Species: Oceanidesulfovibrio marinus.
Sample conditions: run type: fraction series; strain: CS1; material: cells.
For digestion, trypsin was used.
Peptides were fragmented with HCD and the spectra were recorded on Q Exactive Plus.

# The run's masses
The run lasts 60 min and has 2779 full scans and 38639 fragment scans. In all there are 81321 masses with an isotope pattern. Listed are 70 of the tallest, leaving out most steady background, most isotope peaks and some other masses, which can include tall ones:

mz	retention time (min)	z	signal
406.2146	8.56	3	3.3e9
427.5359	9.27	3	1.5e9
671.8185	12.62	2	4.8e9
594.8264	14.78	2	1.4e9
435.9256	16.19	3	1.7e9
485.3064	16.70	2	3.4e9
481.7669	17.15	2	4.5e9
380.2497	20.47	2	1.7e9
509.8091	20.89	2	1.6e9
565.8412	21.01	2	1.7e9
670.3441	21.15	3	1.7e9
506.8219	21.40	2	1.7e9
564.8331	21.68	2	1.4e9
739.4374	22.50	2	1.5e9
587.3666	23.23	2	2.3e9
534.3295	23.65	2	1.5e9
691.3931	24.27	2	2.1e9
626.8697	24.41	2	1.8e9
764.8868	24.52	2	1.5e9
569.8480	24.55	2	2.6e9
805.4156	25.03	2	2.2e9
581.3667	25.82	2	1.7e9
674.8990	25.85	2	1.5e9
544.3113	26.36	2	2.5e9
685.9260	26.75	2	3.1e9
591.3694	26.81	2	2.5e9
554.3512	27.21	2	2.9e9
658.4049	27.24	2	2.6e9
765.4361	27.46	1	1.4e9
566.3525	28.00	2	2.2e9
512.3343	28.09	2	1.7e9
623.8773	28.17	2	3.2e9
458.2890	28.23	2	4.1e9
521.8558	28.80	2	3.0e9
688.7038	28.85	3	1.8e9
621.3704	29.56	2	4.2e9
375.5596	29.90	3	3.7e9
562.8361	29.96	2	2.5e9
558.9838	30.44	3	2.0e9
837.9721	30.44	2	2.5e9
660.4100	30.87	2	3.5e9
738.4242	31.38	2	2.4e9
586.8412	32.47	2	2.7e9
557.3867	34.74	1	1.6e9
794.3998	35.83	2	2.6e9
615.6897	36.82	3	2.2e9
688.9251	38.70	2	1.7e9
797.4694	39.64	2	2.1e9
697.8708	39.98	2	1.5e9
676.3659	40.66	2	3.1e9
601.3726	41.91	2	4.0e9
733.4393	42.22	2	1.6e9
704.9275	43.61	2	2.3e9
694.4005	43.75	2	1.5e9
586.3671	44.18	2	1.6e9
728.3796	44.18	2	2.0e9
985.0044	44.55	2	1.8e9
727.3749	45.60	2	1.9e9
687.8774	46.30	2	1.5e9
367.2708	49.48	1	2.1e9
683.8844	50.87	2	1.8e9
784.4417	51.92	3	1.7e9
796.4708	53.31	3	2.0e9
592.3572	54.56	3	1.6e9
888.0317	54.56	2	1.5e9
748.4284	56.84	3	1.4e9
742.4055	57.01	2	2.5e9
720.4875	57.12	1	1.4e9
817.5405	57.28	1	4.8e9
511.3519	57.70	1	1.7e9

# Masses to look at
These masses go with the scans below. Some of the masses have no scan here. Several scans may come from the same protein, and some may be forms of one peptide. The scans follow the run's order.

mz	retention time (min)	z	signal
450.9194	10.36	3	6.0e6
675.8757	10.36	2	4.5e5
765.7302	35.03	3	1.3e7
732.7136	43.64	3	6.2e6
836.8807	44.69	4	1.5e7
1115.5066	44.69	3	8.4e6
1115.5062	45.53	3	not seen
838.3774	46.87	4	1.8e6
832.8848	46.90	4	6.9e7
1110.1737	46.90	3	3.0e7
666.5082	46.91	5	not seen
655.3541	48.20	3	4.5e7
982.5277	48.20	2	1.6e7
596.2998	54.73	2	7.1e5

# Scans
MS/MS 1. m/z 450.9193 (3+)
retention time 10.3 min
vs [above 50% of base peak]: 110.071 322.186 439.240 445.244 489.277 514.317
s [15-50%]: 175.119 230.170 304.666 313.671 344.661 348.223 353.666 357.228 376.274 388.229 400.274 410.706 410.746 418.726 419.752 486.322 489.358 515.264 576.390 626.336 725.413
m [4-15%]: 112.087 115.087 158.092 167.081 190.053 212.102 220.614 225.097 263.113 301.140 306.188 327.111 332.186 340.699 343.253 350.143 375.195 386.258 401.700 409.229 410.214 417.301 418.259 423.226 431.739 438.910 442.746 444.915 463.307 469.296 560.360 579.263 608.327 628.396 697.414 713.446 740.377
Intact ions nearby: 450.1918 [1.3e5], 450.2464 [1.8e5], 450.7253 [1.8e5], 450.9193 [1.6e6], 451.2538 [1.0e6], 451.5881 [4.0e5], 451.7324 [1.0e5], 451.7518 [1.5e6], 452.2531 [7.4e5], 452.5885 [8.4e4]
Assignments: 175.12 (y1+ +R); 388.23 (y3+ +NV); 489.28 (y4+ +T); 626.34 (y5+ +H); 313.67 (y5++); 740.38 (y6+ +N); 343.25 (b1+ +(tmt)-L); 400.27 (b2+ +G); 514.32 (b3+ +N); 725.41 (b5+ +PN); 431.74 (b6++ +H); 158.09 (y1-NH3+); 608.33 (y5-H2O+); 304.67 (y5-H2O++); 410.21 (y7-H2O++); 410.71 (y7-NH3++); 423.23 (b6-NH3++); 486.32 (a3+); 697.41 (a5+); 444.92 (precursor-H2O+++); 445.24 (precursor-NH3+++); 212.10 (int. NP); 110.07 (H immonium); 112.09 (R-NH3 immonium); 230.17 (tag ion)
What it could be:
- (tmt)-LGNPNHTNVR, 99%
Protein: Phosphomethylpyrimidine synthase (thiC, A0ABX6NIP5)

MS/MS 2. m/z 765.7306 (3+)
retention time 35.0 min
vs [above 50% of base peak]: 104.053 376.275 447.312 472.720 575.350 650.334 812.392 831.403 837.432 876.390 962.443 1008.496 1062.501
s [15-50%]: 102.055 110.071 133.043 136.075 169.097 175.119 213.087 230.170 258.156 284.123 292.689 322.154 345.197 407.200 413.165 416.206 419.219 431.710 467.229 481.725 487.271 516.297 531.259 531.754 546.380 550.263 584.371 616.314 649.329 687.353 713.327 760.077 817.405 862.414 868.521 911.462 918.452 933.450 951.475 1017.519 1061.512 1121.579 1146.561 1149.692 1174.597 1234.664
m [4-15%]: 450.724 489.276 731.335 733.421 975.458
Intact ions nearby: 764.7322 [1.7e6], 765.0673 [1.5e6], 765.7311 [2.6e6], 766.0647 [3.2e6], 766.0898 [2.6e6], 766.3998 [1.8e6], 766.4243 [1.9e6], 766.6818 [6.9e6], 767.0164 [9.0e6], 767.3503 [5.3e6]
Assignments: 175.12 (y1+ +R); 489.28 (y4+ +TNV); 837.43 (y7+ +PNH); 419.22 (y7++); 951.48 (y8+ +N); 1008.50 (y9+ +G); 1121.58 (y10+ +L); 1234.66 (y11+ +L); 345.20 (b1+ +(tmt)-N(deam)); 616.31 (b4+ +GVD); 687.35 (b5+ +A); 831.40 (b7+ +GS); 962.44 (b8+ +M); 1061.51 (b9+ +V); 1174.60 (b10+ +L); 104.05 (M immonium); 110.07 (H immonium); 230.17 (tag ion)
What it could be:
- (tmt)-N(deam)GVDAGSMVLLGNPNHTNVR, 99%
Protein: Phosphomethylpyrimidine synthase (thiC, A0ABX6NIP5)

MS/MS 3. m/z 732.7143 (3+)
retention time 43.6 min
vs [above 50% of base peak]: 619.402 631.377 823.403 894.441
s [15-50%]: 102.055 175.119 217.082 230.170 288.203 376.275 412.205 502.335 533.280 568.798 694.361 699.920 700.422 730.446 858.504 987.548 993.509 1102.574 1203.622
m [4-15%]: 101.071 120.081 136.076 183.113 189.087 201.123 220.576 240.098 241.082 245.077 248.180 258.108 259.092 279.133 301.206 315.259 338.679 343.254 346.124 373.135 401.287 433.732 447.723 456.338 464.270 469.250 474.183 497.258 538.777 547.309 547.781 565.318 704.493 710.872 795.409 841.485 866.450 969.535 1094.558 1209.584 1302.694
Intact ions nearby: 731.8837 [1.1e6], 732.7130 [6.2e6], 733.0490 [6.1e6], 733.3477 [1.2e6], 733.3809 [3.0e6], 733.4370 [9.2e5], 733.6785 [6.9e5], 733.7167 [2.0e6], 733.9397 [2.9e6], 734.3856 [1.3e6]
Assignments: 175.12 (y1+ +R); 288.20 (y2+ +L); 401.29 (y3+ +L); 502.34 (y4+ +T); 631.38 (y5+ +E); 730.45 (y6+ +V); 858.50 (y7+ +Q); 987.55 (y8+ +E); 1102.57 (y9+ +D); 1203.62 (y10+ +T); 1302.69 (y11+ +V); 301.21 (b1+ +(tmt)-A); 464.27 (b2+ +Y); 565.32 (b3+ +T); 694.36 (b4+ +E); 823.40 (b5+ +E); 894.44 (b6+ +A); 993.51 (b7+ +V); 1094.56 (b8+ +T); 1209.58 (b9+ +D); 841.49 (y7-NH3+); 969.54 (y8-H2O+); 547.31 (b3-H2O+); 795.41 (a5+); 866.45 (a6+); 183.11 (int. VT-H2O); 189.09 (int. TD-CO); 201.12 (int. VT); 217.08 (int. TD); 240.10 (int. EQ-H2O); 241.08 (int. EE-H2O); 245.08 (int. DE); 258.11 (int. EQ); 259.09 (int. EE); 346.12 (int. TDE); 373.14 (int. DEQ); 474.18 (int. TDEQ); 101.07 (Q immonium); 102.06 (E immonium); 136.08 (Y immonium); 230.17 (tag ion)
What it could be:
- (tmt)-AYTEEAVTDEQVETLLR, 99%
Protein: Nitroreductase family protein (E8L03_03980, A0ABX6NC07)

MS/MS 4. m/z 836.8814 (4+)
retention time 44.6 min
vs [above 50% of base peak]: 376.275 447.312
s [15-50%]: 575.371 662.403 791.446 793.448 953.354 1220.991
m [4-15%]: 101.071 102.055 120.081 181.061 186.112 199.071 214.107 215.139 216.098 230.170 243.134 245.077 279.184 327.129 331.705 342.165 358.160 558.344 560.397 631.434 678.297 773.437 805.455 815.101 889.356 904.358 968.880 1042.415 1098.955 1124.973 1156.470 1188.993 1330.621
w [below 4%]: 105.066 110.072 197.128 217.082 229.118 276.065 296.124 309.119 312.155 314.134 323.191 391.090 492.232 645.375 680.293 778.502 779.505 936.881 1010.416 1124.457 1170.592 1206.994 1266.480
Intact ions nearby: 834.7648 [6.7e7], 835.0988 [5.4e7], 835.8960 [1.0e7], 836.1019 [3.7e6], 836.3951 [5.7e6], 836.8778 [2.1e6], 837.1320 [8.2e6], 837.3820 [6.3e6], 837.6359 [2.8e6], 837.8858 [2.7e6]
Assignments: 376.28 (y1+ +K(tmt)); 447.31 (y2+ +A); 575.37 (y3+ +Q); 662.40 (y4+ +S); 331.71 (y4++); 791.45 (y5+ +E); 492.23 (b2+ +(tmt)-M(ox)D); 678.30 (b4+ +AD); 953.35 (b6+ +C(cam)D); 1266.48 (b9+ +PTD); 904.36 (b13++); 968.88 (b14++ +E); 1042.42 (b15++ +F); 1098.96 (b16++ +L); 1156.47 (b17++ +D); 1220.99 (b18++ +E); 558.34 (y3-NH3+); 645.38 (y4-NH3+); 323.19 (y4-NH3++); 773.44 (y5-H2O+); 889.36 (b6-CH4SO+); 199.07 (int. TD-H2O); 215.14 (int. EI-CO); 216.10 (int. SQ); 217.08 (int. TD); 229.12 (int. LD); 243.13 (int. EI); 245.08 (int. DE); 276.07 (int. DC(cam)); 296.12 (int. DPT-H2O); 314.13 (int. DPT); 358.16 (int. LDE); 391.09 (int. DC(cam)D); 101.07 (Q immonium); 102.06 (E immonium); 110.07 (H immonium); 120.08 (F immonium); 230.17 (tag ion)
What it could be:
- (tmt)-M(ox)DADC(cam)DPTDFEHQEFLDEIESQAK(tmt), 99%
Protein: Phosphomethylpyrimidine synthase (thiC, A0ABX6NIP5)

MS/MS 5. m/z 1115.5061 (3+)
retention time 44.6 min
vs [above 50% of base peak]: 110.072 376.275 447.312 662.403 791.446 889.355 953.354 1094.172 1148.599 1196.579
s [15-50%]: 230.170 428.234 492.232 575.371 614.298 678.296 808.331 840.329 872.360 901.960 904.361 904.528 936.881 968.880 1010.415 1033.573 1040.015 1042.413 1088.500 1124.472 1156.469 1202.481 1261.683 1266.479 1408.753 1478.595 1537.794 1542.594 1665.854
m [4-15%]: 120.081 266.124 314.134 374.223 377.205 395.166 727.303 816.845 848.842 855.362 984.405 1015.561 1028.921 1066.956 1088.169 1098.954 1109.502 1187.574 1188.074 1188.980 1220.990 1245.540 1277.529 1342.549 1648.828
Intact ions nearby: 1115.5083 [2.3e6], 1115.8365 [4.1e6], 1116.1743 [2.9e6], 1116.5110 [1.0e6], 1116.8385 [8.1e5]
The same neutral mass as scan 4, at another charge and at about the same time. Recurring here: that scan's b16++, b17++, b18++, y1+, y2+, y3+, y4+ and y5+.
Assignments: 376.28 (y1+ +K(tmt)); 447.31 (y2+ +A); 575.37 (y3+ +Q); 662.40 (y4+ +S); 791.45 (y5+ +E); 904.53 (y6+ +I); 1033.57 (y7+ +E); 1148.60 (y8+ +D); 1261.68 (y9+ +L); 1408.75 (y10+ +F); 1537.79 (y11+ +E); 1665.85 (y12+ +Q); 901.96 (y13++ +H); 1040.02 (y15++ +FE); 1196.58 (y18++ +PTD); 377.21 (b1+ +(tmt)-M(ox)); 492.23 (b2+ +D); 678.30 (b4+ +AD); 953.35 (b6+ +C(cam)D); 1266.48 (b9+ +PTD); 1542.59 (b11+ +FE); 840.33 (b12++ +H); 904.36 (b13++ +Q); 968.88 (b14++ +E); 1042.41 (b15++ +F); 1098.95 (b16++ +L); 1156.47 (b17++ +D); 1220.99 (b18++ +E); 1277.53 (b19++ +I); 1015.56 (y7-H2O+); 1648.83 (y12-NH3+); 1187.57 (y18-H2O++); 1188.07 (y18-NH3++); 428.23 (b2-CH4SO+); 614.30 (b4-CH4SO+); 889.36 (b6-CH4SO+); 1202.48 (b9-CH4SO+); 1478.60 (b11-CH4SO+); 1094.17 (precursor-CH4SO+++); 1109.50 (precursor-H2O+++); 266.12 (int. HQ); 314.13 (int. DPT); 395.17 (int. EHQ); 727.30 (int. PTDFEH); 110.07 (H immonium); 120.08 (F immonium); 230.17 (tag ion)
What it could be:
- (tmt)-M(ox)DADC(cam)DPTDFEHQEFLDEIESQAK(tmt), 99%
Protein: Phosphomethylpyrimidine synthase (thiC, A0ABX6NIP5)

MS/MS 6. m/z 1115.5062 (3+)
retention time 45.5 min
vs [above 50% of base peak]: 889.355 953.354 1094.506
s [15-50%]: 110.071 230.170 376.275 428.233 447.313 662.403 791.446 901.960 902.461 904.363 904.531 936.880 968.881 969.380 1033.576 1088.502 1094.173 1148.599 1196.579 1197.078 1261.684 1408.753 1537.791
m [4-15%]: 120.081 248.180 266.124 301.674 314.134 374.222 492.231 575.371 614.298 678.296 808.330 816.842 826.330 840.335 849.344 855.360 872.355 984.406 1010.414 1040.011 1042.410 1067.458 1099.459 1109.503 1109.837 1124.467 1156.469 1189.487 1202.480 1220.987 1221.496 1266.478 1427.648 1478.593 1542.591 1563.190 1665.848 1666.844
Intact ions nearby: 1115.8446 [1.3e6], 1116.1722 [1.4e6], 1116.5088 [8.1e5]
The same neutral mass as scan 4, at another charge. Recurring here: that scan's b15++, b17++, b18++, y1+, y2+, y3+, y4+ and y5+.
Assignments: 376.28 (y1+ +K(tmt)); 447.31 (y2+ +A); 575.37 (y3+ +Q); 662.40 (y4+ +S); 791.45 (y5+ +E); 904.53 (y6+ +I); 1033.58 (y7+ +E); 1148.60 (y8+ +D); 1261.68 (y9+ +L); 1408.75 (y10+ +F); 1537.79 (y11+ +E); 1665.85 (y12+ +Q); 901.96 (y13++ +H); 1040.01 (y15++ +FE); 1196.58 (y18++ +PTD); 492.23 (b2+ +(tmt)-M(ox)D); 678.30 (b4+ +AD); 953.35 (b6+ +C(cam)D); 1266.48 (b9+ +PTD); 1542.59 (b11+ +FE); 840.34 (b12++ +H); 904.36 (b13++ +Q); 968.88 (b14++ +E); 1042.41 (b15++ +F); 1156.47 (b17++ +LD); 1220.99 (b18++ +E); 428.23 (b2-CH4SO+); 614.30 (b4-CH4SO+); 889.36 (b6-CH4SO+); 1202.48 (b9-CH4SO+); 1478.59 (b11-CH4SO+); 1094.17 (precursor-CH4SO+++); 1109.50 (precursor-H2O+++); 1109.84 (precursor-NH3+++); 266.12 (int. HQ); 314.13 (int. DPT); 110.07 (H immonium); 120.08 (F immonium); 230.17 (tag ion); 902.46 (y13++ iso1); 969.38 (b14++ iso1); 1094.51 (precursor-CH4SO+++ iso1); 1197.08 (y18++ iso1); 1221.50 (b18++ iso1); 1666.84 (y12+ iso1)
What it could be:
- (tmt)-M(ox)DADC(cam)DPTDFEHQEFLDEIESQAK(tmt), 99%
Protein: Phosphomethylpyrimidine synthase (thiC, A0ABX6NIP5)

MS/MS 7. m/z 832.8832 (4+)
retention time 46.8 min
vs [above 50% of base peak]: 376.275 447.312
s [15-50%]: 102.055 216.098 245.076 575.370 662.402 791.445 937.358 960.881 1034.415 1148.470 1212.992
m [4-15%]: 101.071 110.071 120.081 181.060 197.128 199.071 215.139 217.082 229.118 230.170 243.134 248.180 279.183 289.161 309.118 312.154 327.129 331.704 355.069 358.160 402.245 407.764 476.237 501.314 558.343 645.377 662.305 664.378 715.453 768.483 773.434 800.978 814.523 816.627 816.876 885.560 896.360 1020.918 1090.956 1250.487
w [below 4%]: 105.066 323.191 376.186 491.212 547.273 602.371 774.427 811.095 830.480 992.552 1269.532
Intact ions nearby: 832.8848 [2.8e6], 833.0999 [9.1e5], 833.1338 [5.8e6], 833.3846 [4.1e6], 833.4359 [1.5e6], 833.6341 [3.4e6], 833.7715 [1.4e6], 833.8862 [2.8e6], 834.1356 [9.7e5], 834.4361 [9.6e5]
Against scan 5, the neutral mass is about 15.99 Da lighter. Shared peaks include scan 5's y1+, y2+, y3+, y4+ and y5+. Shifted by that mass, divided by the ion's charge: scan 5's b2+ to 476.24, b4+ to 662.31, b6+ to 937.36, b9+ to 1250.49, b13++ to 896.36.
Assignments: 376.28 (y1+ +K(tmt)); 447.31 (y2+ +A); 575.37 (y3+ +Q); 662.40 (y4+ +S); 331.70 (y4++); 791.45 (y5+ +E); 476.24 (b2+ +(tmt)-MD); 547.27 (b3+ +A); 662.31 (b4+ +D); 937.36 (b6+ +C(cam)D); 1034.42 (b7+ +P); 1250.49 (b9+ +TD); 896.36 (b13++); 960.88 (b14++ +E); 1090.96 (b16++ +FL); 1148.47 (b17++ +D); 1212.99 (b18++ +E); 1269.53 (b19++ +I); 558.34 (y3-NH3+); 645.38 (y4-NH3+); 323.19 (y4-NH3++); 773.43 (y5-H2O+); 199.07 (int. TD-H2O); 215.14 (int. EI-CO); 216.10 (int. SQ); 217.08 (int. TD); 229.12 (int. LD); 243.13 (int. EI); 245.08 (int. DE); 358.16 (int. LDE); 376.19 (int. FLD); 101.07 (Q immonium); 102.06 (E immonium); 110.07 (H immonium); 120.08 (F immonium); 230.17 (tag ion)
What it could be:
- (tmt)-MDADC(cam)DPTDFEHQEFLDEIESQAK(tmt), 99%
Protein: Phosphomethylpyrimidine synthase (thiC, A0ABX6NIP5)

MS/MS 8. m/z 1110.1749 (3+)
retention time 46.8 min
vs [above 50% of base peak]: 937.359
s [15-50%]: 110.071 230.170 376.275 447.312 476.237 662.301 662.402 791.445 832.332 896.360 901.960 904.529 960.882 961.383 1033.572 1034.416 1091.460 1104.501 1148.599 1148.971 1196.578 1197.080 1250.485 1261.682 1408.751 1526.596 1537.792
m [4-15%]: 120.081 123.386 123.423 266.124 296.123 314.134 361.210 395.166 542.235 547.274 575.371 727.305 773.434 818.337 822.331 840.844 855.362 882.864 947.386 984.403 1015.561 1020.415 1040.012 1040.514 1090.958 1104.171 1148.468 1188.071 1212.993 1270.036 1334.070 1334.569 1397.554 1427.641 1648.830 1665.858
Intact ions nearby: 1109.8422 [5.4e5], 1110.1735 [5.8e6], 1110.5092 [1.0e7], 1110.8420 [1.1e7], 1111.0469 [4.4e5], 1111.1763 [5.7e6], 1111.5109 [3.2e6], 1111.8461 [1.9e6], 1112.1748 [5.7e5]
The same neutral mass as scan 7, at another charge and at about the same time. Recurring here: scan 7's b16++, b17++, b18++, y1+, y2+, y3+, y4+ and y5+.
Assignments: 376.28 (y1+ +K(tmt)); 447.31 (y2+ +A); 575.37 (y3+ +Q); 662.40 (y4+ +S); 791.45 (y5+ +E); 904.53 (y6+ +I); 1033.57 (y7+ +E); 1148.60 (y8+ +D); 1261.68 (y9+ +L); 1408.75 (y10+ +F); 1537.79 (y11+ +E); 1665.86 (y12+ +Q); 901.96 (y13++ +H); 1040.01 (y15++ +FE); 1196.58 (y18++ +PTD); 361.21 (b1+ +(tmt)-M); 476.24 (b2+ +D); 547.27 (b3+ +A); 662.30 (b4+ +D); 822.33 (b5+ +C(cam)); 937.36 (b6+ +D); 1034.42 (b7+ +P); 1250.49 (b9+ +TD); 1397.55 (b10+ +F); 1526.60 (b11+ +E); 832.33 (b12++ +H); 896.36 (b13++ +Q); 960.88 (b14++ +E); 1090.96 (b16++ +FL); 1148.47 (b17++ +D); 1212.99 (b18++ +E); 773.43 (y5-H2O+); 1015.56 (y7-H2O+); 1648.83 (y12-NH3+); 1188.07 (y18-NH3++); 1104.17 (precursor-H2O+++); 1104.50 (precursor-NH3+++); 266.12 (int. HQ); 296.12 (int. DPT-H2O); 314.13 (int. DPT); 395.17 (int. EHQ); 542.24 (int. FEHQ); 727.31 (int. PTDFEH); 110.07 (H immonium); 120.08 (F immonium); 230.17 (tag ion); 961.38 (b14++ iso1); 1040.51 (y15++ iso1); 1091.46 (b16++ iso1); 1148.97 (b17++ iso1); 1197.08 (y18++ iso1)
What it could be:
- (tmt)-MDADC(cam)DPTDFEHQEFLDEIESQAK(tmt), 99%
Protein: Phosphomethylpyrimidine synthase (thiC, A0ABX6NIP5)

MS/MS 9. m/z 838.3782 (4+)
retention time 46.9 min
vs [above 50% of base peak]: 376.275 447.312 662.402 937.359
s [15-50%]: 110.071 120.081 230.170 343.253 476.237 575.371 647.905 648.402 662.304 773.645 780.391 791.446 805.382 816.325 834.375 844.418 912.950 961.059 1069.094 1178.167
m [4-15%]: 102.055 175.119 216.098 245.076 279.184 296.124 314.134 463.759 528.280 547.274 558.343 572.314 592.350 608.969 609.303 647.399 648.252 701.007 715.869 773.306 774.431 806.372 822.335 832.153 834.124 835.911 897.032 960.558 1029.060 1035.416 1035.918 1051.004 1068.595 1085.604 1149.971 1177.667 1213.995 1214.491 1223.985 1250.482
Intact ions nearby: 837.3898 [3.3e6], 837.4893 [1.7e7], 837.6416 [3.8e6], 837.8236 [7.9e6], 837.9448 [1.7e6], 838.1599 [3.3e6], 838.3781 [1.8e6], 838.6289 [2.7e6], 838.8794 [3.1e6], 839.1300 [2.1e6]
Compared with scan 7, the neutral mass is about 21.98 Da heavier. Shared peaks include scan 7's b4+, b6+, b9+, y1+, y2+, y3+, y4+ and y5+. Moved by the same mass, divided by the ion's charge: scan 7's b18++ to 1223.99.
Assignments: 376.28 (y1+ +K(tmt)); 447.31 (y2+ +A); 575.37 (y3+ +Q); 662.40 (y4+ +S); 791.45 (y5+ +E); 528.28 (y7++ +E(na)I); 715.87 (y10++ +FLD); 780.39 (y11++ +E); 844.42 (y12++ +Q); 912.95 (y13++ +H); 608.97 (y13+++); 1051.00 (y15++ +FE); 701.01 (y15+++); 805.38 (y18+++ +PTD); 476.24 (b2+ +(tmt)-MD); 547.27 (b3+ +A); 662.30 (b4+ +D); 822.34 (b5+ +C(cam)); 937.36 (b6+ +D); 1250.48 (b9+ +PTD); 1223.99 (b18++); 558.34 (y3-NH3+); 835.91 (y12-NH3++); 834.12 (precursor-NH3++++); 216.10 (int. SQ); 296.12 (int. DPT-H2O); 314.13 (int. DPT); 102.06 (E immonium); 110.07 (H immonium); 120.08 (F immonium); 230.17 (tag ion); 609.30 (y13+++ iso1); 834.38 (precursor-NH3++++ iso1)
What it could be:
- (tmt)-MDADC(cam)DPTDFEHQEFLDEIESQAK(tmt) plus a sodium ion in place of a proton (+21.982 Da), site not determined, 90%
Protein: Phosphomethylpyrimidine synthase (thiC, A0ABX6NIP5)

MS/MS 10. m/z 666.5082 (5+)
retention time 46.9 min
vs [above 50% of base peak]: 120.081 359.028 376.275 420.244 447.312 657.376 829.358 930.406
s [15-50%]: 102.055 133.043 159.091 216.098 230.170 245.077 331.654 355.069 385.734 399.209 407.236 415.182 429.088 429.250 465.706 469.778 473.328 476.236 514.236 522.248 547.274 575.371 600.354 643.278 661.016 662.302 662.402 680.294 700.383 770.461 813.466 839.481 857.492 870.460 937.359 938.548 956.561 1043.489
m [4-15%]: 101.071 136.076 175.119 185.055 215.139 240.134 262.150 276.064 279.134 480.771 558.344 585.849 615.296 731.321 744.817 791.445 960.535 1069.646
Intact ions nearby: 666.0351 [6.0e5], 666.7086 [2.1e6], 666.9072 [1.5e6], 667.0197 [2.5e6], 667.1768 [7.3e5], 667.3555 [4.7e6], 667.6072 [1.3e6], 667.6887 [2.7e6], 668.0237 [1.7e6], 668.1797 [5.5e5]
Same neutral mass as scan 7, at another charge and at about the same time. Shared peaks include that scan's b3+, b4+, b6+, y1+, y2+, y3+, y4+ and y5+.
Assignments: 376.28 (y1+ +K(tmt)); 447.31 (y2+ +A); 575.37 (y3+ +Q); 662.40 (y4+ +S); 791.45 (y5+ +E); 476.24 (b2+ +(tmt)-MD); 547.27 (b3+ +A); 662.30 (b4+ +D); 937.36 (b6+ +C(cam)D); 558.34 (y3-NH3+); 101.07 (Q immonium); 102.06 (E immonium); 120.08 (F immonium); 133.04 (C(cam) immonium); 230.17 (tag ion)
What it could be:
- (tmt)-MDADC(cam)DPTDFEHQEFLDEIESQAK(tmt), 90%
Protein: Phosphomethylpyrimidine synthase (thiC, A0ABX6NIP5)
Likely also present: (tmt)-IDAAGLSVLTWEDHSR/3 at m/z 667.02, with 175.12 (y1+); 262.15 (y2+); 399.21 (y3+); 514.24 (y4+); 600.35 (b4+); 643.28 (y5+); 657.38 (b5+); 770.46 (b6+); 829.36 (y6+); 857.49 (b7+); 930.41 (y7+); 956.56 (b8+); 1043.49 (y8+); 1069.65 (b9+)

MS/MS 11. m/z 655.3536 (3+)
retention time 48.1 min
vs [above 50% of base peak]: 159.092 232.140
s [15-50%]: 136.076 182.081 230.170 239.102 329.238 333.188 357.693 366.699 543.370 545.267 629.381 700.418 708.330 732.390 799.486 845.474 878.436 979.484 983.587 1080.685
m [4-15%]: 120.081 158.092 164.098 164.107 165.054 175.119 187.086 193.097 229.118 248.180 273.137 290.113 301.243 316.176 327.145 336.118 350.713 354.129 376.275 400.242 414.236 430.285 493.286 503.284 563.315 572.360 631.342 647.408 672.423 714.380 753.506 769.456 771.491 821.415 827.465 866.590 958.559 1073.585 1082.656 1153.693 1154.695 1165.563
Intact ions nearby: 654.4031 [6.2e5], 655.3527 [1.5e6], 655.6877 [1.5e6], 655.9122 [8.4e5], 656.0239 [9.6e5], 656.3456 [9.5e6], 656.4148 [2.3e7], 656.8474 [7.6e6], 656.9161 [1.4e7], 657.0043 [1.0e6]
Assignments: 175.12 (y1+ +R); 333.19 (y3+ +AS); 545.27 (y5+ +PD); 273.14 (y5++); 708.33 (y6+ +Y); 821.42 (y7+ +I); 878.44 (y8+ +G); 979.48 (y9+ +T); 1165.56 (y10+ +W); 572.36 (b4+); 629.38 (b5+ +G); 700.42 (b6+ +A); 799.49 (b7+ +V); 158.09 (y1-NH3+); 672.42 (a6+); 771.49 (a7+); 136.08 (Y immonium); 159.09 (W immonium); 230.17 (tag ion)
What it could be:
- (tmt)-ATGLGAVWTGIYPDASR, 99%
Protein: Nitroreductase family protein (E8L03_03980, A0ABX6NC07)

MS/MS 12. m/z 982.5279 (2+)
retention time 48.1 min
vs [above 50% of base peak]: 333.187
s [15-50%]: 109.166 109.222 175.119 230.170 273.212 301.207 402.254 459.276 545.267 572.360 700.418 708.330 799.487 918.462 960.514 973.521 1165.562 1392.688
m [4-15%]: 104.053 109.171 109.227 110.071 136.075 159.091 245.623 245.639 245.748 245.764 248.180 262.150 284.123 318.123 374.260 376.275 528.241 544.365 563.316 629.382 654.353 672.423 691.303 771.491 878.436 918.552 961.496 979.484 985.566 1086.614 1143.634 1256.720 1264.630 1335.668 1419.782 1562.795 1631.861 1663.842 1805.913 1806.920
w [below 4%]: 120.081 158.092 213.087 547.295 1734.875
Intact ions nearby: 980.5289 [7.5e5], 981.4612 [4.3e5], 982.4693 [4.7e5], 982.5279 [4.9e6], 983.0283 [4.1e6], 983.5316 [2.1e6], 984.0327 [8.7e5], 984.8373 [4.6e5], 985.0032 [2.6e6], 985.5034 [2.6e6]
The same neutral mass as scan 11, at another charge and at about the same time. Shared peaks include scan 11's b7+, y1+, y3+, y5+, y6+, y8+, y9+ and y10+.
Assignments: 175.12 (y1+ +R); 262.15 (y2+ +S); 333.19 (y3+ +A); 545.27 (y5+ +PD); 708.33 (y6+ +Y); 878.44 (y8+ +GI); 979.48 (y9+ +T); 1165.56 (y10+ +W); 1264.63 (y11+ +V); 1335.67 (y12+ +A); 1392.69 (y13+ +G); 1562.80 (y15+ +GL); 1663.84 (y16+ +T); 301.21 (b1+ +(tmt)-A); 402.25 (b2+ +T); 459.28 (b3+ +G); 572.36 (b4+ +L); 629.38 (b5+ +G); 700.42 (b6+ +A); 799.49 (b7+ +V); 985.57 (b8+ +W); 1086.61 (b9+ +T); 1143.63 (b10+ +G); 1256.72 (b11+ +I); 1419.78 (b12+ +Y); 1631.86 (b14+ +PD); 158.09 (y1-NH3+); 528.24 (y5-NH3+); 691.30 (y6-NH3+); 273.21 (a1+); 374.26 (a2+); 544.37 (a4+); 672.42 (a6+); 771.49 (a7+); 973.52 (precursor-H2O++); 213.09 (int. PD); 284.12 (int. PDA); 136.08 (Y immonium); 159.09 (W immonium); 230.17 (tag ion)
What it could be:
- (tmt)-ATGLGAVWTGIYPDASR, 99%
Protein: Nitroreductase family protein (E8L03_03980, A0ABX6NC07)

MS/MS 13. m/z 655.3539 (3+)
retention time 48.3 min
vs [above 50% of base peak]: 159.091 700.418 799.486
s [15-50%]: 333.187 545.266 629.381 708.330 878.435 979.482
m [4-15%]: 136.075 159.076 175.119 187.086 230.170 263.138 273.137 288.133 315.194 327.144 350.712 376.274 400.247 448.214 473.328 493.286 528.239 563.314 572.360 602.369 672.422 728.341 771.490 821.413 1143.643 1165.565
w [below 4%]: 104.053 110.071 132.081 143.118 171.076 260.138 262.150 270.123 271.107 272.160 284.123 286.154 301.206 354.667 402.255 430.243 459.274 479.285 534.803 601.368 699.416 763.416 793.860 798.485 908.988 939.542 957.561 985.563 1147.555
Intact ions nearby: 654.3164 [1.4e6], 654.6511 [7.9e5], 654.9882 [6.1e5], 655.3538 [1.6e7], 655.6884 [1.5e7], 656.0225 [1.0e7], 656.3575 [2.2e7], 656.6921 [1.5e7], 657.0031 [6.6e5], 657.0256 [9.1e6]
Same precursor as scan 11 and at about the same time. The peaks in common include scan 11's y3+, y5+, y5++, y6+, y7+, y8+, y9+ and y10+.
Assignments: 175.12 (y1+ +R); 262.15 (y2+ +S); 333.19 (y3+ +A); 448.21 (y4+ +D); 545.27 (y5+ +P); 273.14 (y5++); 708.33 (y6+ +Y); 354.67 (y6++); 821.41 (y7+ +I); 878.44 (y8+ +G); 979.48 (y9+ +T); 1165.57 (y10+ +W); 301.21 (b1+ +(tmt)-A); 402.26 (b2+ +T); 459.27 (b3+ +G); 572.36 (b4+ +L); 629.38 (b5+ +G); 700.42 (b6+ +A); 799.49 (b7+ +V); 985.56 (b8+ +W); 1143.64 (b10+ +TG); 528.24 (y5-NH3+); 1147.56 (y10-H2O+); 672.42 (a6+); 771.49 (a7+); 159.08 (int. TG); 260.14 (int. WT-CO); 270.12 (int. WT-H2O); 272.16 (int. TGL); 284.12 (int. PDA); 286.15 (int. VW); 288.13 (int. WT); 136.08 (Y immonium); 159.09 (W immonium); 230.17 (tag ion)
What it could be:
- (tmt)-ATGLGAVWTGIYPDASR, 99%
Protein: Nitroreductase family protein (E8L03_03980, A0ABX6NC07)

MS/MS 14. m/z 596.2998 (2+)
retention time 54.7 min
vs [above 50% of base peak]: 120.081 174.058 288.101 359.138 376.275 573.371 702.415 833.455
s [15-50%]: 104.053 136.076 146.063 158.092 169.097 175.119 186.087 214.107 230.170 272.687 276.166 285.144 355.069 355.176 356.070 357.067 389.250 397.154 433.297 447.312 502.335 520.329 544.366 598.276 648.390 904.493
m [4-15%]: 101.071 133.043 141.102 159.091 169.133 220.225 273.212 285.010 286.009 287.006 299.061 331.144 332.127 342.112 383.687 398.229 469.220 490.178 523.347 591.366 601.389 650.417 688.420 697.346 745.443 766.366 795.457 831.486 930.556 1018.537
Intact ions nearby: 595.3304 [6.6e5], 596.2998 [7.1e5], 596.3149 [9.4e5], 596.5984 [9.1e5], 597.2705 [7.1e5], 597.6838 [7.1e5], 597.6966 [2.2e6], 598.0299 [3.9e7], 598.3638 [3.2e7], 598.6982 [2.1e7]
Assignments: 175.12 (y1+ +R); 276.17 (y2+ +T); 389.25 (y3+ +L); 502.34 (y4+ +I); 573.37 (y5+ +A); 702.42 (y6+ +E); 833.46 (y7+ +M); 904.49 (y8+ +A); 1018.54 (y9+ +N); 174.06 (b1+ +(ac)-M); 288.10 (b2+ +N); 359.14 (b3+ +A); 490.18 (b4+ +M); 158.09 (y1-NH3+); 342.11 (b3-NH3+); 146.06 (a1+); 331.14 (a3+); 186.09 (int. NA); 332.13 (int. AME); 104.05 (M immonium)
What it could be:
- (ac)-MNAMEAILTR, 99%
Protein: Nitroreductase family protein (E8L03_03980, A0ABX6NC07)

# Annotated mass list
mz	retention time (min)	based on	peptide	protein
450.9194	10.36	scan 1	(tmt)-LGNPNHTNVR	thiC
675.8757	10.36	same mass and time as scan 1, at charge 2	(tmt)-LGNPNHTNVR	thiC
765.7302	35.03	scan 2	(tmt)-N(deam)GVDAGSMVLLGNPNHTNVR	thiC
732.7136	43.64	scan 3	(tmt)-AYTEEAVTDEQVETLLR	Nitroreductase family protein (A0ABX6NC07)
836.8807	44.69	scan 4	(tmt)-M(ox)DADC(cam)DPTDFEHQEFLDEIESQAK(tmt)	thiC
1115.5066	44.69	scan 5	(tmt)-M(ox)DADC(cam)DPTDFEHQEFLDEIESQAK(tmt)	thiC
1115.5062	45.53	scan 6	(tmt)-M(ox)DADC(cam)DPTDFEHQEFLDEIESQAK(tmt)	thiC
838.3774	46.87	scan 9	(tmt)-MDADC(cam)DPTDFEHQEFLDEIESQAK(tmt) plus a sodium ion in place of a proton (+21.982 Da), site not determined	thiC
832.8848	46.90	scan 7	(tmt)-MDADC(cam)DPTDFEHQEFLDEIESQAK(tmt)	thiC
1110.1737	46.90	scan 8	(tmt)-MDADC(cam)DPTDFEHQEFLDEIESQAK(tmt)	thiC
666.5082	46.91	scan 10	(tmt)-MDADC(cam)DPTDFEHQEFLDEIESQAK(tmt)	thiC
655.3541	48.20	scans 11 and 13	(tmt)-ATGLGAVWTGIYPDASR	Nitroreductase family protein (A0ABX6NC07)
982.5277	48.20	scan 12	(tmt)-ATGLGAVWTGIYPDASR	Nitroreductase family protein (A0ABX6NC07)
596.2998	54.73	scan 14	(ac)-MNAMEAILTR	Nitroreductase family protein (A0ABX6NC07)

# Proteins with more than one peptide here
- Scans 1, 2, 4, 5, 6, 7, 8, 9 and 10: 3 peptides of Phosphomethylpyrimidine synthase (thiC, A0ABX6NIP5). These scans cover residues 34-53 and 133-156 of its 425 residues.
- Scans 3, 11, 12, 13 and 14: 3 peptides of Nitroreductase family protein (E8L03_03980, A0ABX6NC07). These scans cover residues 1-10, 15-31 and 108-124 of its 170 residues.